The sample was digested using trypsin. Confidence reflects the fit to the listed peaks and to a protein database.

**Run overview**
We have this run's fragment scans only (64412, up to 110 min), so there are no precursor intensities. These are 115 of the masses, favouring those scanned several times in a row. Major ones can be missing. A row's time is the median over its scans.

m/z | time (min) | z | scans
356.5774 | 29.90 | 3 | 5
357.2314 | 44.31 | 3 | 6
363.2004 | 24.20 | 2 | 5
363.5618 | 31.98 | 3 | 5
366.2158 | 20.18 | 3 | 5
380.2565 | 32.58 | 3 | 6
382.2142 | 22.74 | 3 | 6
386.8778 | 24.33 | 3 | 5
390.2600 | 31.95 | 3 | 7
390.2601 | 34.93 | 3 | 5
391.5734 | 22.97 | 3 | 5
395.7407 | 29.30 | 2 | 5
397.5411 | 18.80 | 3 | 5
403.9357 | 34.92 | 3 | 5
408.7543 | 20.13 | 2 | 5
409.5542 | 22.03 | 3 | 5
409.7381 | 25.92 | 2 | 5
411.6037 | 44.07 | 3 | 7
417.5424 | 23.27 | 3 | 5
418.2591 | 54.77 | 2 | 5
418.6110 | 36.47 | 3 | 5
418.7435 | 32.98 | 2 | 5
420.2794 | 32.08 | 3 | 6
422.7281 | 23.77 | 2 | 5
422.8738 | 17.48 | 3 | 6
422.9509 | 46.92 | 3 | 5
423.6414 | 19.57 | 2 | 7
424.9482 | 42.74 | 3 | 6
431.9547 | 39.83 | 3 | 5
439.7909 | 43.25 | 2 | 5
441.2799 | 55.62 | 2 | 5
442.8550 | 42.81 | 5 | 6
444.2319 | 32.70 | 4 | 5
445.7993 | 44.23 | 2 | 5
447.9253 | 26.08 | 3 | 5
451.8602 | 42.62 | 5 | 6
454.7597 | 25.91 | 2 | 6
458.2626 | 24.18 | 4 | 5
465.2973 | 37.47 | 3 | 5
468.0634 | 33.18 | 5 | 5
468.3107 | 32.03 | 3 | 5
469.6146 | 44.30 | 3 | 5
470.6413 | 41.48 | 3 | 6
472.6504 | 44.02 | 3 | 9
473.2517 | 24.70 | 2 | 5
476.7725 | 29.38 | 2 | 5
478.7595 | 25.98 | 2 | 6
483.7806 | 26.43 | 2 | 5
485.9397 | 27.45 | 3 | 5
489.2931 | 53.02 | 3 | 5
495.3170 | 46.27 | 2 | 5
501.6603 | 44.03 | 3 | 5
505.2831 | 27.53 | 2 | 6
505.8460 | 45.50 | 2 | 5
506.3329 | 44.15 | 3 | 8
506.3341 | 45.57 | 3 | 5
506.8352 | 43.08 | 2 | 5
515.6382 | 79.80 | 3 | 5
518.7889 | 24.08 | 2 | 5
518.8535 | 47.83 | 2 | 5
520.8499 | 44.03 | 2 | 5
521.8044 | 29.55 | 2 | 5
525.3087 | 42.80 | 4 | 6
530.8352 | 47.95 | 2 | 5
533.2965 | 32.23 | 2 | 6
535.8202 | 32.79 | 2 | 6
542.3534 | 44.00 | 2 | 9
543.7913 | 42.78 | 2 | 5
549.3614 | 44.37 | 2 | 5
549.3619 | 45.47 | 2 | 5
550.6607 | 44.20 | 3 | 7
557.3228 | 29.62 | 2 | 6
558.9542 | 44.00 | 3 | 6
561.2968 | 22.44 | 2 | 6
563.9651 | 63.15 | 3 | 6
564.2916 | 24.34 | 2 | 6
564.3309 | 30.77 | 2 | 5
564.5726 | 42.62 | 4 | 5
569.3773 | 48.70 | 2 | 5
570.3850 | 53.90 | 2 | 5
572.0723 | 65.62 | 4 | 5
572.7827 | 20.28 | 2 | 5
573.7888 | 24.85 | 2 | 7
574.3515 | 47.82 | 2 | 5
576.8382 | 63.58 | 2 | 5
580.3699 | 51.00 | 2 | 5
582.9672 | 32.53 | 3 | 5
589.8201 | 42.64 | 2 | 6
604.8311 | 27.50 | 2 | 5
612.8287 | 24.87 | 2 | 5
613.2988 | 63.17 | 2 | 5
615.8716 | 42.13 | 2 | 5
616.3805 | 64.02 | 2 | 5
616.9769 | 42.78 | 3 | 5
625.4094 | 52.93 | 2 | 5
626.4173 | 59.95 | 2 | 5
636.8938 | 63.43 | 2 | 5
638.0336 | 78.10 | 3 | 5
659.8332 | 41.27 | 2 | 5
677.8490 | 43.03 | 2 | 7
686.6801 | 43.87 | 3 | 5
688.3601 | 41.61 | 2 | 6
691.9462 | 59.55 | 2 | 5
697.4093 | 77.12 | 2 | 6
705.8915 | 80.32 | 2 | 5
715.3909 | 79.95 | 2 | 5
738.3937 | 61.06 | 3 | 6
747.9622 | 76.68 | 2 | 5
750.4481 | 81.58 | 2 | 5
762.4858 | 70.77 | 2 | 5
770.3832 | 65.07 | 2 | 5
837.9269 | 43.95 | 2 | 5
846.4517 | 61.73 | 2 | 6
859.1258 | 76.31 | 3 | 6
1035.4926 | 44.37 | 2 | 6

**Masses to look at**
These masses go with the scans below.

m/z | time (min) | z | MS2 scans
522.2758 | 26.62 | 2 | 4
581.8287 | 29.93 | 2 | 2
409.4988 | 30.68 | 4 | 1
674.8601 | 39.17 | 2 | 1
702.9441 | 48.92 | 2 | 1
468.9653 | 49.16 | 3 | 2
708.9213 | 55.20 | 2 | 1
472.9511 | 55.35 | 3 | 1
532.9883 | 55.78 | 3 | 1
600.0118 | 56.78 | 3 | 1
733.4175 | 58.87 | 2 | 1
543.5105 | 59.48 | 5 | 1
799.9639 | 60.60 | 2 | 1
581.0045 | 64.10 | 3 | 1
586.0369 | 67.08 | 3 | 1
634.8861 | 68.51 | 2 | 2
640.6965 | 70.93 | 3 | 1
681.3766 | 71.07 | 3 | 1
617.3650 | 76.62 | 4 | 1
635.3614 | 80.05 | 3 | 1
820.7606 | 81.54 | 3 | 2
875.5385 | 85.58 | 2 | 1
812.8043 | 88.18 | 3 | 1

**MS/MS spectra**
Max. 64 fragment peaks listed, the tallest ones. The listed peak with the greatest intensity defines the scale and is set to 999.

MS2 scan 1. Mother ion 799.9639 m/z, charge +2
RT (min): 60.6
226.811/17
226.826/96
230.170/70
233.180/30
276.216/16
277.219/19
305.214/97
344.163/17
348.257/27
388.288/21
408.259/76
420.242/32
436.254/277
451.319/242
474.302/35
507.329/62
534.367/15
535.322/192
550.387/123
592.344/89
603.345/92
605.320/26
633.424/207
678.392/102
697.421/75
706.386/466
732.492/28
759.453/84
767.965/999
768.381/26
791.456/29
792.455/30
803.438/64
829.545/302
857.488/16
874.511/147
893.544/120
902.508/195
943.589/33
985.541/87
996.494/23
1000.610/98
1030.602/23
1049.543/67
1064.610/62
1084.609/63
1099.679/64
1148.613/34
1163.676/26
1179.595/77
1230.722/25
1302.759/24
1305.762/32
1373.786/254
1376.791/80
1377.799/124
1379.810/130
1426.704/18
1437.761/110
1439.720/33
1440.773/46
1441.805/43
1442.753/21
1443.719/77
Peptide matches:
  [TMTpro]-MVGNPVM[Oxidation]VK[TMTpro]	high
Annotated peaks:
226.811/17 n/a
226.826/96 n/a
230.170/70 n/a
233.180/30 n/a
276.216/16 n/a
277.219/19 n/a
305.214/97 whole tag
344.163/17 int PVM[Oxidation]
348.257/27 n/a
388.288/21 n/a
408.259/76 a1
420.242/32 n/a
436.254/277 b1
451.319/242 y1
474.302/35 n/a
507.329/62 a2
534.367/15 n/a
535.322/192 b2
550.387/123 y2
592.344/89 b3
603.345/92 n/a
605.320/26 n/a
633.424/207 y3-CH4SO
678.392/102 a4
697.421/75 y3
706.386/466 b4
732.492/28 y4-CH4SO
759.453/84 n/a
767.965/999 parent-CH4SO²⁺
768.381/26 n/a
791.456/29 parent-NH3²⁺
792.455/30 n/a
803.438/64 b5
829.545/302 y5-CH4SO
857.488/16 n/a
874.511/147 a6
893.544/120 y5
902.508/195 b6
943.589/33 y6-CH4SO
985.541/87 b7-CH4SO
996.494/23 n/a
1000.610/98 y7-CH4SO
1030.602/23 n/a
1049.543/67 b7
1064.610/62 y7
1084.609/63 b8-CH4SO
1099.679/64 y8-CH4SO
1148.613/34 b8
1163.676/26 y8
1179.595/77 n/a
1230.722/25 n/a
1302.759/24 n/a
1305.762/32 n/a
1373.786/254 n/a
1376.791/80 n/a
1377.799/124 n/a
1379.810/130 n/a
1426.704/18 n/a
1437.761/110 n/a
1439.720/33 n/a
1440.773/46 n/a
1441.805/43 n/a
1442.753/21 n/a
1443.719/77 n/a
Another precursor seems to contribute: [TMTpro]-DGQYIDESVLR (2+, m/z 799.92): y4 474.302, y5 603.345, b3 605.320, b4 768.381, b6 996.494, y10 1179.595

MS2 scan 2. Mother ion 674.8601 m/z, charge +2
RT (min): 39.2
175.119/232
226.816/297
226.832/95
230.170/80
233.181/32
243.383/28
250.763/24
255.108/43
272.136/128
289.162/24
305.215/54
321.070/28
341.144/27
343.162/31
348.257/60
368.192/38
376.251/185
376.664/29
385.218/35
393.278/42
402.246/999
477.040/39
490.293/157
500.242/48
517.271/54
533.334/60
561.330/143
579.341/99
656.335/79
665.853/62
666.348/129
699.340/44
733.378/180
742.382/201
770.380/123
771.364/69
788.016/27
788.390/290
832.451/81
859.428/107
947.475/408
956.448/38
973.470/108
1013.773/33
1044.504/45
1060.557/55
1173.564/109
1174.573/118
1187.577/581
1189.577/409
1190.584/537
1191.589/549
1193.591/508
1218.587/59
Peptide matches:
  [TMTpro]-ANLVDENNR	low
Annotated peaks:
175.119/232 y1
226.816/297 n/a
226.832/95 n/a
230.170/80 n/a
233.181/32 n/a
243.383/28 n/a
250.763/24 n/a
255.108/43 n/a
272.136/128 y2-NH3
289.162/24 y2
305.215/54 whole tag
321.070/28 n/a
341.144/27 n/a
343.162/31 n/a
348.257/60 a1
368.192/38 n/a
376.251/185 b1
376.664/29 n/a
385.218/35 n/a
393.278/42 n/a
402.246/999 n/a
477.040/39 n/a
490.293/157 b2
500.242/48 n/a
517.271/54 n/a
533.334/60 n/a
561.330/143 n/a
579.341/99 n/a
656.335/79 n/a
665.853/62 parent-H2O²⁺
666.348/129 parent-NH3²⁺
699.340/44 n/a
733.378/180 n/a
742.382/201 n/a
770.380/123 n/a
771.364/69 n/a
788.016/27 n/a
788.390/290 n/a
832.451/81 n/a
859.428/107 y7
947.475/408 n/a
956.448/38 y8-NH3
973.470/108 y8
1013.773/33 n/a
1044.504/45 n/a
1060.557/55 b7
1173.564/109 n/a
1174.573/118 n/a
1187.577/581 n/a
1189.577/409 n/a
1190.584/537 n/a
1191.589/549 n/a
1193.591/508 n/a
1218.587/59 n/a

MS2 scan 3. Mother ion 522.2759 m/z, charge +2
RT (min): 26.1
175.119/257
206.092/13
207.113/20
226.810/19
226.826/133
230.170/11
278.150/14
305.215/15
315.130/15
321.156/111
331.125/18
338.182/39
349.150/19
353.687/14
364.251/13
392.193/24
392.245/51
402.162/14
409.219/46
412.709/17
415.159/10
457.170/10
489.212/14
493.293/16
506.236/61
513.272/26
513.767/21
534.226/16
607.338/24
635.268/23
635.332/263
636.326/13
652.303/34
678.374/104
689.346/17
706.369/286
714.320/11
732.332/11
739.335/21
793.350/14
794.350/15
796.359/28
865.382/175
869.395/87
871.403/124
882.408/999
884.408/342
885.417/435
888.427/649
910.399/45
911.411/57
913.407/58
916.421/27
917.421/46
Peptide matches:
  [TMTpro]-SGGEAYR	low
Annotated peaks:
175.119/257 y1
206.092/13 n/a
207.113/20 n/a
226.810/19 n/a
226.826/133 n/a
230.170/11 n/a
278.150/14 n/a
305.215/15 whole tag
315.130/15 int GGEA
321.156/111 y2-NH3
331.125/18 n/a
338.182/39 y2
349.150/19 n/a
353.687/14 n/a
364.251/13 a1
392.193/24 y3-NH3
392.245/51 b1
402.162/14 n/a
409.219/46 y3
412.709/17 n/a
415.159/10 n/a
457.170/10 n/a
489.212/14 n/a
493.293/16 n/a
506.236/61 n/a
513.272/26 parent-H2O²⁺
513.767/21 parent-NH3²⁺
534.226/16 n/a
607.338/24 a4
635.268/23 n/a
635.332/263 b4
636.326/13 n/a
652.303/34 y6
678.374/104 a5
689.346/17 n/a
706.369/286 b5
714.320/11 n/a
732.332/11 n/a
739.335/21 n/a
793.350/14 n/a
794.350/15 n/a
796.359/28 n/a
865.382/175 n/a
869.395/87 n/a
871.403/124 n/a
882.408/999 n/a
884.408/342 n/a
885.417/435 n/a
888.427/649 n/a
910.399/45 n/a
911.411/57 n/a
913.407/58 n/a
916.421/27 n/a
917.421/46 n/a

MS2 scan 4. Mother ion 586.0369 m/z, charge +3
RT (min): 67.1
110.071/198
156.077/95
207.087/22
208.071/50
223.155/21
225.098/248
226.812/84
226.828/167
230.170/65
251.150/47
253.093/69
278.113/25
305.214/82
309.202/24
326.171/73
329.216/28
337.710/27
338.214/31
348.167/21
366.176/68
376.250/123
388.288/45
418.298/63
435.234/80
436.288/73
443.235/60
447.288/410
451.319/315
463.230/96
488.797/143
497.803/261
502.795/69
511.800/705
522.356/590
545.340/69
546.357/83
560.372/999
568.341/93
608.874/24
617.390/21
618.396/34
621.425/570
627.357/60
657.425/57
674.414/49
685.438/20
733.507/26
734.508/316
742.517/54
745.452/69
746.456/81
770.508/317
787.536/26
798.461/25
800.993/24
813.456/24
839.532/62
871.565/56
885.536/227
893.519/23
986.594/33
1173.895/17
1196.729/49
Peptide matches:
  [TMTpro]-AALPLN[Deamidated]HLVAK[TMTpro]	high
Annotated peaks:
110.071/198 imm. H
156.077/95 n/a
207.087/22 n/a
208.071/50 n/a
223.155/21 int HL-CO
225.098/248 int N[Deamidated]H-CO
226.812/84 n/a
226.828/167 n/a
230.170/65 n/a
251.150/47 int HL
253.093/69 int N[Deamidated]H
278.113/25 n/a
305.214/82 whole tag
309.202/24 n/a
326.171/73 int PLN[Deamidated]
329.216/28 n/a
337.710/27 n/a
338.214/31 n/a
348.167/21 n/a
366.176/68 int LN[Deamidated]H
376.250/123 b1
388.288/45 n/a
418.298/63 n/a
435.234/80 n/a
436.288/73 y5²⁺
443.235/60 n/a
447.288/410 b2
451.319/315 y1
463.230/96 int PLN[Deamidated]H
488.797/143 n/a
497.803/261 n/a
502.795/69 b7-H2O²⁺
511.800/705 b7²⁺
522.356/590 y2
545.340/69 n/a
546.357/83 n/a
560.372/999 b3
568.341/93 b8²⁺
608.874/24 b9-H2O²⁺
617.390/21 n/a
618.396/34 n/a
621.425/570 y3
627.357/60 n/a
657.425/57 b4
674.414/49 n/a
685.438/20 n/a
733.507/26 n/a
734.508/316 y4
742.517/54 a5
745.452/69 n/a
746.456/81 n/a
770.508/317 b5
787.536/26 n/a
798.461/25 n/a
800.993/24 n/a
813.456/24 n/a
839.532/62 n/a
871.565/56 y5
885.536/227 b6
893.519/23 n/a
986.594/33 y6
1173.895/17 n/a
1196.729/49 y8

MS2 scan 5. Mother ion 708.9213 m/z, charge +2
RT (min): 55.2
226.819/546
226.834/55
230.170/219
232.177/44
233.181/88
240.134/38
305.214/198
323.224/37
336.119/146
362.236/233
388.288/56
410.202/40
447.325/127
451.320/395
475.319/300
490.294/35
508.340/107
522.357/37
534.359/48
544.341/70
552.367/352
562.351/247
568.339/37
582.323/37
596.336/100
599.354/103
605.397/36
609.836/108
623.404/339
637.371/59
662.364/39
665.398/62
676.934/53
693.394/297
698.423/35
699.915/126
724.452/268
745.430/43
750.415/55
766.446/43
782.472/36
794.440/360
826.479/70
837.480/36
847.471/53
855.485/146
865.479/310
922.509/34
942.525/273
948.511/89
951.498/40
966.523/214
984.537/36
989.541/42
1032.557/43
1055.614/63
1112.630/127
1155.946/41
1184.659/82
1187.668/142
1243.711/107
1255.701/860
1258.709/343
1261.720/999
Peptide matches:
  [TMTpro]-GLSMTATK[TMTpro]	high
Annotated peaks:
226.819/546 n/a
226.834/55 n/a
230.170/219 n/a
232.177/44 n/a
233.181/88 n/a
240.134/38 n/a
305.214/198 whole tag
323.224/37 n/a
336.119/146 n/a
362.236/233 b1
388.288/56 n/a
410.202/40 n/a
447.325/127 a2
451.320/395 y1
475.319/300 b2
490.294/35 n/a
508.340/107 n/a
522.357/37 n/a
534.359/48 a3
544.341/70 b3-H2O
552.367/352 y2
562.351/247 b3
568.339/37 n/a
582.323/37 n/a
596.336/100 n/a
599.354/103 n/a
605.397/36 y3-H2O
609.836/108 n/a
623.404/339 y3
637.371/59 n/a
662.364/39 n/a
665.398/62 a4
676.934/53 n/a
693.394/297 b4
698.423/35 n/a
699.915/126 parent-H2O²⁺
724.452/268 y4
745.430/43 n/a
750.415/55 n/a
766.446/43 a5
782.472/36 n/a
794.440/360 b5
826.479/70 n/a
837.480/36 y5-H2O
847.471/53 b6-H2O
855.485/146 y5
865.479/310 b6
922.509/34 n/a
942.525/273 y6
948.511/89 b7-H2O
951.498/40 n/a
966.523/214 b7
984.537/36 n/a
989.541/42 n/a
1032.557/43 n/a
1055.614/63 y7
1112.630/127 n/a
1155.946/41 n/a
1184.659/82 n/a
1187.668/142 n/a
1243.711/107 n/a
1255.701/860 n/a
1258.709/343 n/a
1261.720/999 n/a

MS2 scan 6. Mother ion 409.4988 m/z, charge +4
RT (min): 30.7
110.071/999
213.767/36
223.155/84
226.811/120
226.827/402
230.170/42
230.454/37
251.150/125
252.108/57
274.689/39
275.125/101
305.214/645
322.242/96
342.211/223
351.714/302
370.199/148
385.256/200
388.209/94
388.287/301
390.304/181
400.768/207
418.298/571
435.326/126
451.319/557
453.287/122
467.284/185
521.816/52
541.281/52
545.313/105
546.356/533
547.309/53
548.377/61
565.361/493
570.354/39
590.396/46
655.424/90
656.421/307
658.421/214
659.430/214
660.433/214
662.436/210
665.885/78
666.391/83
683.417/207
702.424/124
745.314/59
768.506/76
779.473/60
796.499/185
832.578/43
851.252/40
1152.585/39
Peptide matches:
  [TMTpro]-IQHLHHNK[TMTpro]	high
Annotated peaks:
110.071/999 imm. H
213.767/36 n/a
223.155/84 int HL-CO
226.811/120 n/a
226.827/402 n/a
230.170/42 n/a
230.454/37 n/a
251.150/125 int HL
252.108/57 int HN
274.689/39 n/a
275.125/101 int HH
305.214/645 whole tag
322.242/96 n/a
342.211/223 b3²⁺
351.714/302 y3²⁺
370.199/148 n/a
385.256/200 n/a
388.209/94 int HLH
388.287/301 n/a
390.304/181 a1
400.768/207 n/a
418.298/571 b1
435.326/126 n/a
451.319/557 y1
453.287/122 n/a
467.284/185 b5²⁺
521.816/52 n/a
541.281/52 n/a
545.313/105 y6²⁺
546.356/533 b2
547.309/53 n/a
548.377/61 n/a
565.361/493 y2
570.354/39 n/a
590.396/46 n/a
655.424/90 a3
656.421/307 n/a
658.421/214 n/a
659.430/214 n/a
660.433/214 n/a
662.436/210 n/a
665.885/78 n/a
666.391/83 b3-NH3
683.417/207 b3
702.424/124 y3
745.314/59 n/a
768.506/76 a4
779.473/60 b4-NH3
796.499/185 b4
832.578/43 n/a
851.252/40 n/a
1152.585/39 n/a

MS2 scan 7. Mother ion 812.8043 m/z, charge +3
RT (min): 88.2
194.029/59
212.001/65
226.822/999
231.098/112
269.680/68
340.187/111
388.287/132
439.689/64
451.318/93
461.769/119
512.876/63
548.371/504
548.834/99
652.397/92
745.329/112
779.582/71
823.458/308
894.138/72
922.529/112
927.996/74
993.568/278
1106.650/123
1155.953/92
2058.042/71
Peptide matches:
  [TMTpro]-TVFGNVALPLELDNTPK[TMTpro]	fairly high
Annotated peaks:
194.029/59 n/a
212.001/65 n/a
226.822/999 n/a
231.098/112 n/a
269.680/68 n/a
340.187/111 int PLE
388.287/132 n/a
439.689/64 n/a
451.318/93 y1
461.769/119 n/a
512.876/63 n/a
548.371/504 y2
548.834/99 n/a
652.397/92 b3
745.329/112 n/a
779.582/71 n/a
823.458/308 b5
894.138/72 n/a
922.529/112 b6
927.996/74 n/a
993.568/278 b7
1106.650/123 b8
1155.953/92 n/a
2058.042/71 n/a

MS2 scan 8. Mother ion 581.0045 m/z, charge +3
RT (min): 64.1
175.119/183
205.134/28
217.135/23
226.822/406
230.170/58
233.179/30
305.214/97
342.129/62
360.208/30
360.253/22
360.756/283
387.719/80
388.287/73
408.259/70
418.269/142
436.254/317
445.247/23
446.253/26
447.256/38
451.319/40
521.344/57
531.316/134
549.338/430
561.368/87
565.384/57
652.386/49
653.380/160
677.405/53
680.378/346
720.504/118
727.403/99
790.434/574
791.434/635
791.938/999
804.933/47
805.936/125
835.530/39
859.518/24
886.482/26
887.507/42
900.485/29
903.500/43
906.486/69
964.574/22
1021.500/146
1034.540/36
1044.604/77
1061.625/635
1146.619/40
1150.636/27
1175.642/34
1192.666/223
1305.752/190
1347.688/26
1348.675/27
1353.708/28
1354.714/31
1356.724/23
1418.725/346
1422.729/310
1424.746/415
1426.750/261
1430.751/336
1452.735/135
Peptide matches:
  [TMTpro]-MLMPEDK[TMTpro]IR	high
Annotated peaks:
175.119/183 y1
205.134/28 n/a
217.135/23 n/a
226.822/406 n/a
230.170/58 n/a
233.179/30 n/a
305.214/97 whole tag
342.129/62 int PED
360.208/30 n/a
360.253/22 n/a
360.756/283 y3²⁺
387.719/80 n/a
388.287/73 n/a
408.259/70 a1
418.269/142 y4²⁺
436.254/317 b1
445.247/23 n/a
446.253/26 n/a
447.256/38 n/a
451.319/40 n/a
521.344/57 a2
531.316/134 y6²⁺
549.338/430 b2
561.368/87 n/a
565.384/57 n/a
652.386/49 a3
653.380/160 y8²⁺
677.405/53 n/a
680.378/346 b3
720.504/118 y3
727.403/99 b7²⁺
790.434/574 n/a
791.434/635 n/a
791.938/999 n/a
804.933/47 n/a
805.936/125 n/a
835.530/39 y4
859.518/24 n/a
886.482/26 n/a
887.507/42 n/a
900.485/29 n/a
903.500/43 n/a
906.486/69 n/a
964.574/22 y5
1021.500/146 b6
1034.540/36 n/a
1044.604/77 y6-NH3
1061.625/635 y6
1146.619/40 n/a
1150.636/27 n/a
1175.642/34 y7-NH3
1192.666/223 y7
1305.752/190 y8
1347.688/26 n/a
1348.675/27 n/a
1353.708/28 n/a
1354.714/31 n/a
1356.724/23 n/a
1418.725/346 n/a
1422.729/310 n/a
1424.746/415 n/a
1426.750/261 n/a
1430.751/336 n/a
1452.735/135 n/a

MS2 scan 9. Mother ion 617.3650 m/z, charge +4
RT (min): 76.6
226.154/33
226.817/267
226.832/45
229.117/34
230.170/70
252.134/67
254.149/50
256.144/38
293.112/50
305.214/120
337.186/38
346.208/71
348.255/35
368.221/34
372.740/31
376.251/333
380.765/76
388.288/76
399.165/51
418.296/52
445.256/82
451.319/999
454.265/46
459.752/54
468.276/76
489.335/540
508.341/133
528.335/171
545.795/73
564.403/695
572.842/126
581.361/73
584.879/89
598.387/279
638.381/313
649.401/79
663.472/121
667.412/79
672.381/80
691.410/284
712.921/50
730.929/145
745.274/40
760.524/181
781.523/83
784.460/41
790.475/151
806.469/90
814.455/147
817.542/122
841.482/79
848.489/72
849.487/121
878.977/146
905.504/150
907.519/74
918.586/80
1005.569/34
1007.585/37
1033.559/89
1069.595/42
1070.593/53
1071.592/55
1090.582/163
Peptide matches:
  [TMTpro]-YLGPATVYEIK[TMTpro]DGK[TMTpro]	high
Annotated peaks:
226.154/33 n/a
226.817/267 n/a
226.832/45 n/a
229.117/34 n/a
230.170/70 n/a
252.134/67 n/a
254.149/50 n/a
256.144/38 n/a
293.112/50 n/a
305.214/120 whole tag
337.186/38 n/a
346.208/71 n/a
348.255/35 n/a
368.221/34 n/a
372.740/31 n/a
376.251/333 n/a
380.765/76 n/a
388.288/76 n/a
399.165/51 n/a
418.296/52 n/a
445.256/82 n/a
451.319/999 y1
454.265/46 n/a
459.752/54 n/a
468.276/76 b1
489.335/540 n/a
508.341/133 y2
528.335/171 y4²⁺
545.795/73 n/a
564.403/695 n/a
572.842/126 n/a
581.361/73 b2
584.879/89 y5²⁺
598.387/279 n/a
638.381/313 b3
649.401/79 y6²⁺
663.472/121 n/a
667.412/79 n/a
672.381/80 n/a
691.410/284 n/a
712.921/50 n/a
730.929/145 y7²⁺
745.274/40 n/a
760.524/181 n/a
781.523/83 n/a
784.460/41 n/a
790.475/151 n/a
806.469/90 b5
814.455/147 n/a
817.542/122 n/a
841.482/79 n/a
848.489/72 n/a
849.487/121 n/a
878.977/146 n/a
905.504/150 n/a
907.519/74 b6
918.586/80 n/a
1005.569/34 n/a
1007.585/37 n/a
1033.559/89 n/a
1069.595/42 n/a
1070.593/53 n/a
1071.592/55 n/a
1090.582/163 n/a

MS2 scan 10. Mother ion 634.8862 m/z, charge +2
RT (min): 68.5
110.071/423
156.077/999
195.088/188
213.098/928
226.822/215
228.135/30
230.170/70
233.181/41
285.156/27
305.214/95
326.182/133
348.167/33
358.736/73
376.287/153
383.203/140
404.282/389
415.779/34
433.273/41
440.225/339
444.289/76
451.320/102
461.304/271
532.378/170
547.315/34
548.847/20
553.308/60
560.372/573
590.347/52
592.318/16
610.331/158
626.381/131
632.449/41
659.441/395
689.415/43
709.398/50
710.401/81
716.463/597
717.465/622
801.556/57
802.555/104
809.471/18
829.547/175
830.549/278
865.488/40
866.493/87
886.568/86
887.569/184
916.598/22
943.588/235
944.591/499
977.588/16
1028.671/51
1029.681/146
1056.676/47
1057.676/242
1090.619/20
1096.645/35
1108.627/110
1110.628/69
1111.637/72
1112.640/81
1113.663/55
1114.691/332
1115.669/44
Peptide matches:
  [TMTpro]-VGVVGIGGLGH	high
Annotated peaks:
110.071/423 imm. H
156.077/999 y1
195.088/188 y2-H2O
213.098/928 y2
226.822/215 n/a
228.135/30 int GIG
230.170/70 n/a
233.181/41 n/a
285.156/27 int GIGG
305.214/95 whole tag
326.182/133 y3
348.167/33 n/a
358.736/73 n/a
376.287/153 a1
383.203/140 y4
404.282/389 b1
415.779/34 n/a
433.273/41 n/a
440.225/339 y5
444.289/76 n/a
451.320/102 n/a
461.304/271 b2
532.378/170 a3
547.315/34 n/a
548.847/20 n/a
553.308/60 y6
560.372/573 b3
590.347/52 n/a
592.318/16 n/a
610.331/158 y7
626.381/131 n/a
632.449/41 n/a
659.441/395 b4
689.415/43 n/a
709.398/50 y8
710.401/81 n/a
716.463/597 b5
717.465/622 n/a
801.556/57 a6
802.555/104 n/a
809.471/18 n/a
829.547/175 b6
830.549/278 n/a
865.488/40 y10
866.493/87 n/a
886.568/86 b7
887.569/184 n/a
916.598/22 n/a
943.588/235 b8
944.591/499 n/a
977.588/16 n/a
1028.671/51 a9
1029.681/146 n/a
1056.676/47 b9
1057.676/242 n/a
1090.619/20 n/a
1096.645/35 n/a
1108.627/110 n/a
1110.628/69 n/a
1111.637/72 n/a
1112.640/81 n/a
1113.663/55 n/a
1114.691/332 n/a
1115.669/44 n/a

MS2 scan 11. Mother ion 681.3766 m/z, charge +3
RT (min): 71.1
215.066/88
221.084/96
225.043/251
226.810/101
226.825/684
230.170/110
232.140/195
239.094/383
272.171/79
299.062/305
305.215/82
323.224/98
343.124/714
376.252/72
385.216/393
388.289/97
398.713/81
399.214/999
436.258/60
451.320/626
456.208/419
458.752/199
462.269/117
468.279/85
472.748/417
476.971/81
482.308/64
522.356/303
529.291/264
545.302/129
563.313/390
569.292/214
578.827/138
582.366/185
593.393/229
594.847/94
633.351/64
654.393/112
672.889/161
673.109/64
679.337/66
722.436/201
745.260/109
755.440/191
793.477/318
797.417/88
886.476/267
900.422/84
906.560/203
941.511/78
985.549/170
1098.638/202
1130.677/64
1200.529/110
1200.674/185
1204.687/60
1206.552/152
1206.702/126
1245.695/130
Peptide matches:
  [TMTpro]-GNSPHFLVMTATPIPR	high
Annotated peaks:
215.066/88 n/a
221.084/96 n/a
225.043/251 n/a
226.810/101 n/a
226.825/684 n/a
230.170/110 n/a
232.140/195 n/a
239.094/383 n/a
272.171/79 y2
299.062/305 n/a
305.215/82 whole tag
323.224/98 n/a
343.124/714 n/a
376.252/72 n/a
385.216/393 n/a
388.289/97 n/a
398.713/81 n/a
399.214/999 b5²⁺
436.258/60 n/a
451.320/626 n/a
456.208/419 n/a
458.752/199 n/a
462.269/117 n/a
468.279/85 n/a
472.748/417 b6²⁺
476.971/81 n/a
482.308/64 y4
522.356/303 n/a
529.291/264 b7²⁺
545.302/129 b3-H2O
563.313/390 b3
569.292/214 n/a
578.827/138 b8²⁺
582.366/185 n/a
593.393/229 n/a
594.847/94 n/a
633.351/64 n/a
654.393/112 y6
672.889/161 n/a
673.109/64 n/a
679.337/66 n/a
722.436/201 n/a
745.260/109 n/a
755.440/191 y7
793.477/318 n/a
797.417/88 b5
886.476/267 y8
900.422/84 n/a
906.560/203 n/a
941.511/78 n/a
985.549/170 y9
1098.638/202 y10
1130.677/64 n/a
1200.529/110 n/a
1200.674/185 n/a
1204.687/60 n/a
1206.552/152 n/a
1206.702/126 n/a
1245.695/130 y11

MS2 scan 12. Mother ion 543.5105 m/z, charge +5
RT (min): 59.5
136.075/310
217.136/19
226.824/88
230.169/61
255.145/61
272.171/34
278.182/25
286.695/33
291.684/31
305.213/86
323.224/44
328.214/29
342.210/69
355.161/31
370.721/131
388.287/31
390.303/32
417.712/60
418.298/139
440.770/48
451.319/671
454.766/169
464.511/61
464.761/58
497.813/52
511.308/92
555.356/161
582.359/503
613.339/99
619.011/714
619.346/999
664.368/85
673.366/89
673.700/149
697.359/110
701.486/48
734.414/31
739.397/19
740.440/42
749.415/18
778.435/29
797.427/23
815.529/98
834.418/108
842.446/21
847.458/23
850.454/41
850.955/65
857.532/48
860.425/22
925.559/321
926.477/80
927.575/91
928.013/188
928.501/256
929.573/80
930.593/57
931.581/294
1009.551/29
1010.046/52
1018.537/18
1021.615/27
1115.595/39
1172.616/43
Peptide matches:
  [TMTpro]-LHQGPALHSVRPAADYLMK[TMTpro] picked at isotope +1	high
Annotated peaks:
136.075/310 imm. Y
217.136/19 n/a
226.824/88 n/a
230.169/61 n/a
255.145/61 n/a
272.171/34 n/a
278.182/25 b2²⁺
286.695/33 n/a
291.684/31 y2²⁺
305.213/86 whole tag
323.224/44 n/a
328.214/29 n/a
342.210/69 b3²⁺
355.161/31 int PAAD
370.721/131 b4²⁺
388.287/31 n/a
390.303/32 a1
417.712/60 n/a
418.298/139 b1
440.770/48 n/a
451.319/671 y1
454.766/169 b6²⁺
464.511/61 n/a
464.761/58 n/a
497.813/52 n/a
511.308/92 b7²⁺
555.356/161 b2
582.359/503 y2
613.339/99 n/a
619.011/714 b15³⁺
619.346/999 b15³⁺ 13C
664.368/85 b10-NH3²⁺
673.366/89 b16³⁺
673.700/149 b16³⁺ 13C
697.359/110 n/a
701.486/48 n/a
734.414/31 y10²⁺
739.397/19 n/a
740.440/42 b4
749.415/18 n/a
778.435/29 n/a
797.427/23 n/a
815.529/98 n/a
834.418/108 n/a
842.446/21 n/a
847.458/23 n/a
850.454/41 n/a
850.955/65 n/a
857.532/48 n/a
860.425/22 n/a
925.559/321 n/a
926.477/80 n/a
927.575/91 n/a
928.013/188 b15²⁺
928.501/256 n/a
929.573/80 n/a
930.593/57 n/a
931.581/294 n/a
1009.551/29 b16²⁺
1010.046/52 b16²⁺ 13C
1018.537/18 n/a
1021.615/27 b7
1115.595/39 n/a
1172.616/43 n/a

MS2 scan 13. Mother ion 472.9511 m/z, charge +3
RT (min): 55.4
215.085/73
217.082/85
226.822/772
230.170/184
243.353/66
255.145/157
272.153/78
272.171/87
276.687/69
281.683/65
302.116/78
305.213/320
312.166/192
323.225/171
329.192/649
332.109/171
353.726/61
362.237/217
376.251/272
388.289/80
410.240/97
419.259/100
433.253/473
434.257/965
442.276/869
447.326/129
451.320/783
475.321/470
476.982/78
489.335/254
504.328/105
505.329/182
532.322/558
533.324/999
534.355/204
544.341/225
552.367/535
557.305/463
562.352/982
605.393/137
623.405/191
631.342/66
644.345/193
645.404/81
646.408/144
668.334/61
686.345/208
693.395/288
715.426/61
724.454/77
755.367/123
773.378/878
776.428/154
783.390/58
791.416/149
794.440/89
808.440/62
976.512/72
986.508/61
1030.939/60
The same neutral mass as scan 5, at another charge and at about the same time. Shared peaks include scan 5's b2, b3, b4, b5, y1, y2, y3 and y4.
Peptide matches:
  [TMTpro]-GLSMTATK[TMTpro]	high
Annotated peaks:
215.085/73 n/a
217.082/85 n/a
226.822/772 n/a
230.170/184 n/a
243.353/66 n/a
255.145/157 n/a
272.153/78 n/a
272.171/87 n/a
276.687/69 y2²⁺
281.683/65 n/a
302.116/78 n/a
305.213/320 whole tag
312.166/192 n/a
323.225/171 n/a
329.192/649 n/a
332.109/171 n/a
353.726/61 y4-H2O²⁺
362.237/217 b1
376.251/272 n/a
388.289/80 n/a
410.240/97 n/a
419.259/100 n/a
433.253/473 n/a
434.257/965 n/a
442.276/869 n/a
447.326/129 a2
451.320/783 y1
475.321/470 b2
476.982/78 n/a
489.335/254 n/a
504.328/105 n/a
505.329/182 n/a
532.322/558 n/a
533.324/999 n/a
534.355/204 a3
544.341/225 b3-H2O
552.367/535 y2
557.305/463 n/a
562.352/982 b3
605.393/137 y3-H2O
623.405/191 y3
631.342/66 n/a
644.345/193 n/a
645.404/81 n/a
646.408/144 n/a
668.334/61 n/a
686.345/208 n/a
693.395/288 b4
715.426/61 n/a
724.454/77 y4
755.367/123 n/a
773.378/878 n/a
776.428/154 b5-H2O
783.390/58 n/a
791.416/149 n/a
794.440/89 b5
808.440/62 n/a
976.512/72 n/a
986.508/61 n/a
1030.939/60 n/a
Another precursor seems to contribute: [TMTpro]-EVISEDIGPR (3+, m/z 473.60): y2 272.171, y3 329.192, y4 442.276, b2 533.324, y5 557.305, b3 646.408, y6 686.345, y7 773.378

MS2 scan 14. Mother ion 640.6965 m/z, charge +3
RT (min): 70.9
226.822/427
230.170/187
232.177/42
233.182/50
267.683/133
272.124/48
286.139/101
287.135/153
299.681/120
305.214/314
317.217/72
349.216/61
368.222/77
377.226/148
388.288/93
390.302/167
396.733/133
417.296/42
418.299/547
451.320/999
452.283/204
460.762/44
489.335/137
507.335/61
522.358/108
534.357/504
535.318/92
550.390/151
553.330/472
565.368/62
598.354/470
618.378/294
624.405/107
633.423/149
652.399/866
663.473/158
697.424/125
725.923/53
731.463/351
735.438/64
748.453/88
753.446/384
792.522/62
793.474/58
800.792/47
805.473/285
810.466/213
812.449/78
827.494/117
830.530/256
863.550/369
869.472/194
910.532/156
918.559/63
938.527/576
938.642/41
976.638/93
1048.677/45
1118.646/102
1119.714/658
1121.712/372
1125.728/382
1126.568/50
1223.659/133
Peptide matches:
  [TMTpro]-FTVTGQLGDVM[Oxidation]K[TMTpro]	high
Annotated peaks:
226.822/427 n/a
230.170/187 n/a
232.177/42 n/a
233.182/50 n/a
267.683/133 y2-CH4SO²⁺
272.124/48 int GDV
286.139/101 int LGD
287.135/153 int TGQ
299.681/120 y2²⁺
305.214/314 whole tag
317.217/72 y3-CH4SO²⁺
349.216/61 y3²⁺
368.222/77 n/a
377.226/148 n/a
388.288/93 n/a
390.302/167 n/a
396.733/133 n/a
417.296/42 n/a
418.299/547 n/a
451.320/999 y1
452.283/204 b1
460.762/44 n/a
489.335/137 n/a
507.335/61 n/a
522.358/108 n/a
534.357/504 y2-CH4SO
535.318/92 b2-H2O
550.390/151 n/a
553.330/472 b2
565.368/62 n/a
598.354/470 y2
618.378/294 n/a
624.405/107 a3
633.423/149 y3-CH4SO
652.399/866 b3
663.473/158 n/a
697.424/125 y3
725.923/53 n/a
731.463/351 n/a
735.438/64 b4-H2O
748.453/88 y4-CH4SO
753.446/384 b4
792.522/62 n/a
793.474/58 n/a
800.792/47 n/a
805.473/285 y5-CH4SO
810.466/213 b5
812.449/78 y4
827.494/117 n/a
830.530/256 n/a
863.550/369 n/a
869.472/194 y5
910.532/156 a6
918.559/63 y6-CH4SO
938.527/576 b6
938.642/41 n/a
976.638/93 n/a
1048.677/45 n/a
1118.646/102 n/a
1119.714/658 n/a
1121.712/372 n/a
1125.728/382 n/a
1126.568/50 n/a
1223.659/133 b9

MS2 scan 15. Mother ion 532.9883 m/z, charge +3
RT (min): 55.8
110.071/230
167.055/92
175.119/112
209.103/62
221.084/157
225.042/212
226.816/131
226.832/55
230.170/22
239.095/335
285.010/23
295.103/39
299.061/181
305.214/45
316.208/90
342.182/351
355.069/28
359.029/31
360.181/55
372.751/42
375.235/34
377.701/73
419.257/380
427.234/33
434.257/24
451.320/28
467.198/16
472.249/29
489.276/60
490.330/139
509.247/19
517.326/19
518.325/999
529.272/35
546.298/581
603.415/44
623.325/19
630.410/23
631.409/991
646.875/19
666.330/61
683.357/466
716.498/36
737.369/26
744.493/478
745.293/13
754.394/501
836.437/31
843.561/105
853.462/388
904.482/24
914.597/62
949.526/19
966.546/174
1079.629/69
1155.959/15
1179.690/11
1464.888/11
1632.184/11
Peptide matches:
  [TMTpro]-NVLIVAHGNSLR	high
Annotated peaks:
110.071/230 imm. H
167.055/92 n/a
175.119/112 y1
209.103/62 int AH
221.084/157 n/a
225.042/212 n/a
226.816/131 n/a
226.832/55 n/a
230.170/22 n/a
239.095/335 n/a
285.010/23 n/a
295.103/39 n/a
299.061/181 n/a
305.214/45 whole tag
316.208/90 n/a
342.182/351 y6²⁺
355.069/28 n/a
359.029/31 n/a
360.181/55 n/a
372.751/42 n/a
375.235/34 y3
377.701/73 y7²⁺
419.257/380 b1
427.234/33 y8²⁺
434.257/24 n/a
451.320/28 n/a
467.198/16 n/a
472.249/29 y4-NH3
489.276/60 y4
490.330/139 a2
509.247/19 n/a
517.326/19 b7-H2O²⁺
518.325/999 b2
529.272/35 y5-NH3
546.298/581 y5
603.415/44 a3
623.325/19 n/a
630.410/23 n/a
631.409/991 b3
646.875/19 n/a
666.330/61 y6-NH3
683.357/466 y6
716.498/36 a4
737.369/26 y7-NH3
744.493/478 b4
745.293/13 n/a
754.394/501 y7
836.437/31 y8-NH3
843.561/105 b5
853.462/388 y8
904.482/24 n/a
914.597/62 b6
949.526/19 y9-NH3
966.546/174 y9
1079.629/69 y10
1155.959/15 n/a
1179.690/11 n/a
1464.888/11 n/a
1632.184/11 n/a

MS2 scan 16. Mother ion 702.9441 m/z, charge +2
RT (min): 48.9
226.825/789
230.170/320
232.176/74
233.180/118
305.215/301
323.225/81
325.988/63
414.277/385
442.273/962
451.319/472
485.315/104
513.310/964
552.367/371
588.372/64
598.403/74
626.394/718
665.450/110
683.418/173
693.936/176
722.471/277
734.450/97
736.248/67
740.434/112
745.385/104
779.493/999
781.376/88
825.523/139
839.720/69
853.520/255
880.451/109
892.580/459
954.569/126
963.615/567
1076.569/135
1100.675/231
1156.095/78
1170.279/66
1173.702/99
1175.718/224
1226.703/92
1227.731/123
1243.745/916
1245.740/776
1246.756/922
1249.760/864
Peptide matches:
  [TMTpro]-HALGGLTK[TMTpro]	high
Annotated peaks:
226.825/789 n/a
230.170/320 n/a
232.176/74 n/a
233.180/118 n/a
305.215/301 whole tag
323.225/81 n/a
325.988/63 n/a
414.277/385 a1
442.273/962 b1
451.319/472 y1
485.315/104 a2
513.310/964 b2
552.367/371 y2
588.372/64 n/a
598.403/74 a3
626.394/718 b3
665.450/110 y3
683.418/173 b4
693.936/176 parent-H2O²⁺
722.471/277 y4
734.450/97 n/a
736.248/67 n/a
740.434/112 b5
745.385/104 n/a
779.493/999 y5
781.376/88 n/a
825.523/139 a6
839.720/69 n/a
853.520/255 b6
880.451/109 n/a
892.580/459 y6
954.569/126 b7
963.615/567 y7
1076.569/135 n/a
1100.675/231 n/a
1156.095/78 n/a
1170.279/66 n/a
1173.702/99 n/a
1175.718/224 n/a
1226.703/92 n/a
1227.731/123 n/a
1243.745/916 n/a
1245.740/776 n/a
1246.756/922 n/a
1249.760/864 n/a

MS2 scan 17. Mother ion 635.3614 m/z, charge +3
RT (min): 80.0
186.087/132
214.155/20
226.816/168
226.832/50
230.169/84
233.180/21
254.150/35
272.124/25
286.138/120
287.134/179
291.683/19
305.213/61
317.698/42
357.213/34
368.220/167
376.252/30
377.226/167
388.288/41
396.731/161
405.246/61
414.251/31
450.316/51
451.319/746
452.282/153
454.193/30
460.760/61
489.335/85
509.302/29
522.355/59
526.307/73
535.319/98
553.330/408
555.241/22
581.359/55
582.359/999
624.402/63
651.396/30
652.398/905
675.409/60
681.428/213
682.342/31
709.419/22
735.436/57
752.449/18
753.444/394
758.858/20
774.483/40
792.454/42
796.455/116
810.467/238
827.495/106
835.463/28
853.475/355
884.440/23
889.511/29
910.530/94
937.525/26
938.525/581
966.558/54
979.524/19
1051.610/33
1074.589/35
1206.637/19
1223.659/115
Relative to scan 14, this peptide measures about 16.01 Da lighter. The peaks in common include that scan's b1, b2, b3, b4, b5, b6, b9 and y1. Shifted by that mass, divided by the ion's charge: that scan's y2 to 582.359, y2²⁺ to 291.683, y3 to 681.428, y4 to 796.455, y5 to 853.475.
Peptide matches:
  [TMTpro]-FTVTGQLGDVMK[TMTpro]	fairly high
Annotated peaks:
186.087/132 int GQ
214.155/20 n/a
226.816/168 n/a
226.832/50 n/a
230.169/84 n/a
233.180/21 n/a
254.150/35 n/a
272.124/25 int GDV
286.138/120 int LGD
287.134/179 int TGQ
291.683/19 y2²⁺
305.213/61 whole tag
317.698/42 n/a
357.213/34 n/a
368.220/167 n/a
376.252/30 n/a
377.226/167 n/a
388.288/41 n/a
396.731/161 n/a
405.246/61 n/a
414.251/31 n/a
450.316/51 n/a
451.319/746 y1
452.282/153 b1
454.193/30 n/a
460.760/61 n/a
489.335/85 n/a
509.302/29 n/a
522.355/59 n/a
526.307/73 n/a
535.319/98 b2-H2O
553.330/408 b2
555.241/22 n/a
581.359/55 n/a
582.359/999 y2
624.402/63 a3
651.396/30 n/a
652.398/905 b3
675.409/60 n/a
681.428/213 y3
682.342/31 n/a
709.419/22 n/a
735.436/57 b4-H2O
752.449/18 n/a
753.444/394 b4
758.858/20 n/a
774.483/40 n/a
792.454/42 b5-H2O
796.455/116 y4
810.467/238 b5
827.495/106 n/a
835.463/28 y5-H2O
853.475/355 y5
884.440/23 n/a
889.511/29 n/a
910.530/94 a6
937.525/26 n/a
938.525/581 b6
966.558/54 y6
979.524/19 n/a
1051.610/33 b7
1074.589/35 n/a
1206.637/19 b9-NH3
1223.659/115 b9

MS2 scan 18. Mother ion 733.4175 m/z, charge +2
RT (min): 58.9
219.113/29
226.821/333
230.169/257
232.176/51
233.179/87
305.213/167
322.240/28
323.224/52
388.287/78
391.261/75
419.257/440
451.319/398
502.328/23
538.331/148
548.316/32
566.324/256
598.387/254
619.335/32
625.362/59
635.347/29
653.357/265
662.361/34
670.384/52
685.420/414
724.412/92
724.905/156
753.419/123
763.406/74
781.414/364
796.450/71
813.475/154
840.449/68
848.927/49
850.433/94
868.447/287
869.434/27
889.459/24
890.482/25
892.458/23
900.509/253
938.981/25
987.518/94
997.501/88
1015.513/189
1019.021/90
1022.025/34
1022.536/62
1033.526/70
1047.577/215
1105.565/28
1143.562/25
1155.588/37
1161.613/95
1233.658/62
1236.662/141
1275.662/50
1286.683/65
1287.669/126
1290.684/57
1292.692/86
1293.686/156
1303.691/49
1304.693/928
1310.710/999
Peptide matches:
  [TMTpro]-NFSQSFK[TMTpro]	high
Annotated peaks:
219.113/29 n/a
226.821/333 n/a
230.169/257 n/a
232.176/51 n/a
233.179/87 n/a
305.213/167 whole tag
322.240/28 n/a
323.224/52 n/a
388.287/78 n/a
391.261/75 a1
419.257/440 b1
451.319/398 y1
502.328/23 n/a
538.331/148 a2
548.316/32 b2-H2O
566.324/256 b2
598.387/254 y2
619.335/32 n/a
625.362/59 a3
635.347/29 b3-H2O
653.357/265 b3
662.361/34 n/a
670.384/52 n/a
685.420/414 y3
724.412/92 parent-H2O²⁺
724.905/156 parent-NH3²⁺
753.419/123 a4
763.406/74 b4-H2O
781.414/364 b4
796.450/71 y4-NH3
813.475/154 y4
840.449/68 a5
848.927/49 n/a
850.433/94 b5-H2O
868.447/287 b5
869.434/27 n/a
889.459/24 n/a
890.482/25 n/a
892.458/23 n/a
900.509/253 y5
938.981/25 n/a
987.518/94 a6
997.501/88 b6-H2O
1015.513/189 b6
1019.021/90 n/a
1022.025/34 n/a
1022.536/62 n/a
1033.526/70 n/a
1047.577/215 y6
1105.565/28 n/a
1143.562/25 n/a
1155.588/37 n/a
1161.613/95 n/a
1233.658/62 n/a
1236.662/141 n/a
1275.662/50 n/a
1286.683/65 n/a
1287.669/126 n/a
1290.684/57 n/a
1292.692/86 n/a
1293.686/156 n/a
1303.691/49 n/a
1304.693/928 n/a
1310.710/999 n/a

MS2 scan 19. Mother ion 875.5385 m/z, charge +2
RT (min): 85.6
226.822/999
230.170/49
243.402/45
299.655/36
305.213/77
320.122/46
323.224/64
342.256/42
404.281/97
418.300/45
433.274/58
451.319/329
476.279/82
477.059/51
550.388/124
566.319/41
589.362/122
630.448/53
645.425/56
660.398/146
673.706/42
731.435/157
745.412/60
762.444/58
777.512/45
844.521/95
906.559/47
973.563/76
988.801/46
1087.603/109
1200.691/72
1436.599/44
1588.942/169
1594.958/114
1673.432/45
Peptide matches:
  [TMTpro]-NGLAAIENLVK[TMTpro]	high
Annotated peaks:
226.822/999 n/a
230.170/49 n/a
243.402/45 n/a
299.655/36 n/a
305.213/77 whole tag
320.122/46 n/a
323.224/64 n/a
342.256/42 n/a
404.281/97 n/a
418.300/45 n/a
433.274/58 n/a
451.319/329 y1
476.279/82 b2
477.059/51 n/a
550.388/124 y2
566.319/41 n/a
589.362/122 b3
630.448/53 n/a
645.425/56 n/a
660.398/146 b4
673.706/42 n/a
731.435/157 b5
745.412/60 n/a
762.444/58 n/a
777.512/45 y4
844.521/95 b6
906.559/47 y5
973.563/76 b7
988.801/46 n/a
1087.603/109 b8
1200.691/72 b9
1436.599/44 n/a
1588.942/169 n/a
1594.958/114 n/a
1673.432/45 n/a

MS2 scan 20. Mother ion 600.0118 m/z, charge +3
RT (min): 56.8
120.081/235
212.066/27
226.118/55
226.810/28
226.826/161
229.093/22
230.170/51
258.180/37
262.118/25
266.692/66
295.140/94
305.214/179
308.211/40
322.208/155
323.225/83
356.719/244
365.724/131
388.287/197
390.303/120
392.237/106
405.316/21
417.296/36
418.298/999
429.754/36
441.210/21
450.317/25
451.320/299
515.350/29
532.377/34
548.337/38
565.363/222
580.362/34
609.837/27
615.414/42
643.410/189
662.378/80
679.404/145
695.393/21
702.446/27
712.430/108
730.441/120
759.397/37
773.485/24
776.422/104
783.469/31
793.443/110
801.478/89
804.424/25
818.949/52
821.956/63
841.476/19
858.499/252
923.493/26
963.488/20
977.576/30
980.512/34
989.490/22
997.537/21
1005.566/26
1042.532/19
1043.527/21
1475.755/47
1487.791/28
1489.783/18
Peptide matches:
  [TMTpro]-LPQSAGFNNNK[TMTpro]	fairly high
Annotated peaks:
120.081/235 imm. F
212.066/27 n/a
226.118/55 int PQ
226.810/28 n/a
226.826/161 n/a
229.093/22 int NN
230.170/51 n/a
258.180/37 n/a
262.118/25 int FN
266.692/66 n/a
295.140/94 n/a
305.214/179 whole tag
308.211/40 n/a
322.208/155 n/a
323.225/83 n/a
356.719/244 n/a
365.724/131 n/a
388.287/197 n/a
390.303/120 a1
392.237/106 n/a
405.316/21 n/a
417.296/36 n/a
418.298/999 b1
429.754/36 n/a
441.210/21 int PQSAG
450.317/25 n/a
451.320/299 y1
515.350/29 b2
532.377/34 n/a
548.337/38 y2-NH3
565.363/222 y2
580.362/34 n/a
609.837/27 n/a
615.414/42 a3
643.410/189 b3
662.378/80 y3-NH3
679.404/145 y3
695.393/21 n/a
702.446/27 a4
712.430/108 b4-H2O
730.441/120 b4
759.397/37 n/a
773.485/24 a5
776.422/104 y4-NH3
783.469/31 b5-H2O
793.443/110 y4
801.478/89 b5
804.424/25 n/a
818.949/52 n/a
821.956/63 n/a
841.476/19 b6-NH3
858.499/252 b6
923.493/26 y5-NH3
963.488/20 n/a
977.576/30 a7
980.512/34 y6-NH3
989.490/22 n/a
997.537/21 y6
1005.566/26 b7
1042.532/19 n/a
1043.527/21 n/a
1475.755/47 n/a
1487.791/28 n/a
1489.783/18 n/a

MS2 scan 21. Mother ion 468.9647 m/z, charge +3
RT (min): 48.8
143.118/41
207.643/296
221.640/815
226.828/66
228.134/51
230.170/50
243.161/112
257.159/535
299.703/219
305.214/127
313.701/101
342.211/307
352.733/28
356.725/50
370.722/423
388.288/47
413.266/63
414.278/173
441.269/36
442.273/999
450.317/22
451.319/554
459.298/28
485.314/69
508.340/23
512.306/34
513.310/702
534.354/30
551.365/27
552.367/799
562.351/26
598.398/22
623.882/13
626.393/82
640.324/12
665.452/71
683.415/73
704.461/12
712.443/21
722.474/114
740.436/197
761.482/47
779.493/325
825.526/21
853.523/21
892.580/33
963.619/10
Same neutral mass as scan 16, at another charge and at about the same time. Recurring here: that scan's b6, y1, y2, y3, y4, y5, y6 and y7.
Peptide matches:
  [TMTpro]-HALGGLTK[TMTpro]	high
Annotated peaks:
143.118/41 n/a
207.643/296 n/a
221.640/815 b1²⁺
226.828/66 n/a
228.134/51 int LGG
230.170/50 n/a
243.161/112 n/a
257.159/535 b2²⁺
299.703/219 n/a
305.214/127 whole tag
313.701/101 b3²⁺
342.211/307 b4²⁺
352.733/28 y4-H2O²⁺
356.725/50 n/a
370.722/423 b5²⁺
388.288/47 n/a
413.266/63 n/a
414.278/173 a1
441.269/36 n/a
442.273/999 b1
450.317/22 n/a
451.319/554 y1
459.298/28 n/a
485.314/69 a2
508.340/23 n/a
512.306/34 n/a
513.310/702 b2
534.354/30 y2-H2O
551.365/27 n/a
552.367/799 y2
562.351/26 n/a
598.398/22 a3
623.882/13 n/a
626.393/82 b3
640.324/12 n/a
665.452/71 y3
683.415/73 b4
704.461/12 y4-H2O
712.443/21 a5
722.474/114 y4
740.436/197 b5
761.482/47 y5-H2O
779.493/325 y5
825.526/21 a6
853.523/21 b6
892.580/33 y6
963.619/10 y7

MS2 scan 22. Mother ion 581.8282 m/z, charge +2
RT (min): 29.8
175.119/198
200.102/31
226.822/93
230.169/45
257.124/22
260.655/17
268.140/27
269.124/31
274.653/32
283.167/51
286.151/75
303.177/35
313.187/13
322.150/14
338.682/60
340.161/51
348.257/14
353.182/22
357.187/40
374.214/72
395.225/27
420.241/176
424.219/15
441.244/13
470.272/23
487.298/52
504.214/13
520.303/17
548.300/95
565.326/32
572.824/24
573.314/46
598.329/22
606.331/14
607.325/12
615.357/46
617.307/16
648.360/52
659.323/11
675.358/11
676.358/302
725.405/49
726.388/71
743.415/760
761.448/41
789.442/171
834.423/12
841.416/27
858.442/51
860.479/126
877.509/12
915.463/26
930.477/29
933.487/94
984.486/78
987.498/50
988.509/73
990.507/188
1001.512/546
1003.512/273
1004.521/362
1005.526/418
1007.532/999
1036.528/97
Peptide matches:
  [TMTpro]-DQQLAQR	fairly high
Annotated peaks:
175.119/198 y1
200.102/31 n/a
226.822/93 n/a
230.169/45 n/a
257.124/22 n/a
260.655/17 n/a
268.140/27 n/a
269.124/31 n/a
274.653/32 n/a
283.167/51 n/a
286.151/75 y2-NH3
303.177/35 y2
313.187/13 int QLA
322.150/14 n/a
338.682/60 n/a
340.161/51 n/a
348.257/14 n/a
353.182/22 n/a
357.187/40 y3-NH3
374.214/72 y3
395.225/27 n/a
420.241/176 b1
424.219/15 n/a
441.244/13 int QQLA
470.272/23 y4-NH3
487.298/52 y4
504.214/13 n/a
520.303/17 a2
548.300/95 b2
565.326/32 n/a
572.824/24 parent-H2O²⁺
573.314/46 parent-NH3²⁺
598.329/22 y5-NH3
606.331/14 n/a
607.325/12 n/a
615.357/46 y5
617.307/16 n/a
648.360/52 a3
659.323/11 n/a
675.358/11 n/a
676.358/302 b3
725.405/49 n/a
726.388/71 y6-NH3
743.415/760 y6
761.448/41 a4
789.442/171 b4
834.423/12 n/a
841.416/27 n/a
858.442/51 n/a
860.479/126 b5
877.509/12 n/a
915.463/26 n/a
930.477/29 n/a
933.487/94 n/a
984.486/78 n/a
987.498/50 n/a
988.509/73 n/a
990.507/188 n/a
1001.512/546 n/a
1003.512/273 n/a
1004.521/362 n/a
1005.526/418 n/a
1007.532/999 n/a
1036.528/97 n/a

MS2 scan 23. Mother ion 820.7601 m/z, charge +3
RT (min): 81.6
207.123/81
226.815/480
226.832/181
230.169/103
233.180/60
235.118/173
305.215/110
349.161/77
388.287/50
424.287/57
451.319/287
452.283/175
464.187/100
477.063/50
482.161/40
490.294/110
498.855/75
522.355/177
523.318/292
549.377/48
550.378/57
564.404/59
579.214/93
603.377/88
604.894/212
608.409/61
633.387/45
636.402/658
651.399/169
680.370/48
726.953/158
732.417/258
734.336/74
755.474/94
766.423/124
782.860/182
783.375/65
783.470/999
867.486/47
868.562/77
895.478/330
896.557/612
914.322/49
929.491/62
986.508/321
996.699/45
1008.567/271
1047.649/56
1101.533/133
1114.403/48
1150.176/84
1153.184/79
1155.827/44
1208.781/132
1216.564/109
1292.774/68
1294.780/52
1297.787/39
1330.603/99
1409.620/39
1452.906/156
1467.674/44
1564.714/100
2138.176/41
Peptide matches:
  [TMTpro]-FAIFIPHNDN[Deamidated]GYDEAK[TMTpro]	high
Annotated peaks:
207.123/81 int PH-CO
226.815/480 n/a
226.832/181 n/a
230.169/103 n/a
233.180/60 n/a
235.118/173 int PH
305.215/110 whole tag
349.161/77 int PHN
388.287/50 n/a
424.287/57 a1
451.319/287 y1
452.283/175 b1
464.187/100 int PHND
477.063/50 n/a
482.161/40 int HNDN[Deamidated]
490.294/110 n/a
498.855/75 n/a
522.355/177 y2
523.318/292 b2
549.377/48 n/a
550.378/57 n/a
564.404/59 n/a
579.214/93 int PHNDN[Deamidated]
603.377/88 n/a
604.894/212 n/a
608.409/61 a3
633.387/45 y3-H2O
636.402/658 b3
651.399/169 y3
680.370/48 b9²⁺
726.953/158 n/a
732.417/258 n/a
734.336/74 y10²⁺
755.474/94 a4
766.423/124 y4
782.860/182 y11²⁺
783.375/65 n/a
783.470/999 b4
867.486/47 n/a
868.562/77 a5
895.478/330 n/a
896.557/612 b5
914.322/49 n/a
929.491/62 y5
986.508/321 y6
996.699/45 n/a
1008.567/271 n/a
1047.649/56 n/a
1101.533/133 y7
1114.403/48 n/a
1150.176/84 n/a
1153.184/79 n/a
1155.827/44 n/a
1208.781/132 n/a
1216.564/109 y8
1292.774/68 n/a
1294.780/52 n/a
1297.787/39 n/a
1330.603/99 y9
1409.620/39 n/a
1452.906/156 n/a
1467.674/44 y10
1564.714/100 y11
2138.176/41 n/a

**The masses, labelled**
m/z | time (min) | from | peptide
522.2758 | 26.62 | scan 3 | [TMTpro]-SGGEAYR (uncertain)
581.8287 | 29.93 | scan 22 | [TMTpro]-DQQLAQR
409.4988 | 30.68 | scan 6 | [TMTpro]-IQHLHHNK[TMTpro]
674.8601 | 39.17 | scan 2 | [TMTpro]-ANLVDENNR (only a guess)
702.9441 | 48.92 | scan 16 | [TMTpro]-HALGGLTK[TMTpro]
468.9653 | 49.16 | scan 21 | [TMTpro]-HALGGLTK[TMTpro]
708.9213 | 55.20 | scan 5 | [TMTpro]-GLSMTATK[TMTpro]
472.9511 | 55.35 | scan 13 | [TMTpro]-GLSMTATK[TMTpro]
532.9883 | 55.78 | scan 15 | [TMTpro]-NVLIVAHGNSLR
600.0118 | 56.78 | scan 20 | [TMTpro]-LPQSAGFNNNK[TMTpro]
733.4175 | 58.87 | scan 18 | [TMTpro]-NFSQSFK[TMTpro]
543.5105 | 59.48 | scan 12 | [TMTpro]-LHQGPALHSVRPAADYLMK[TMTpro] picked at isotope +1
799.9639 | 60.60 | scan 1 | [TMTpro]-MVGNPVM[Oxidation]VK[TMTpro]
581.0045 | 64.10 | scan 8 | [TMTpro]-MLMPEDK[TMTpro]IR
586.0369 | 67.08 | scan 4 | [TMTpro]-AALPLN[Deamidated]HLVAK[TMTpro]
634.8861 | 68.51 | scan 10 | [TMTpro]-VGVVGIGGLGH
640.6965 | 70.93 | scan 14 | [TMTpro]-FTVTGQLGDVM[Oxidation]K[TMTpro]
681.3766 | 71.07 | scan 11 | [TMTpro]-GNSPHFLVMTATPIPR
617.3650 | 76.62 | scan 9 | [TMTpro]-YLGPATVYEIK[TMTpro]DGK[TMTpro]
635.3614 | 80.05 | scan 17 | [TMTpro]-FTVTGQLGDVMK[TMTpro]
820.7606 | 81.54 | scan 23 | [TMTpro]-FAIFIPHNDN[Deamidated]GYDEAK[TMTpro]
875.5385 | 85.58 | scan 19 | [TMTpro]-NGLAAIENLVK[TMTpro]
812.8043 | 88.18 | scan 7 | [TMTpro]-TVFGNVALPLELDNTPK[TMTpro]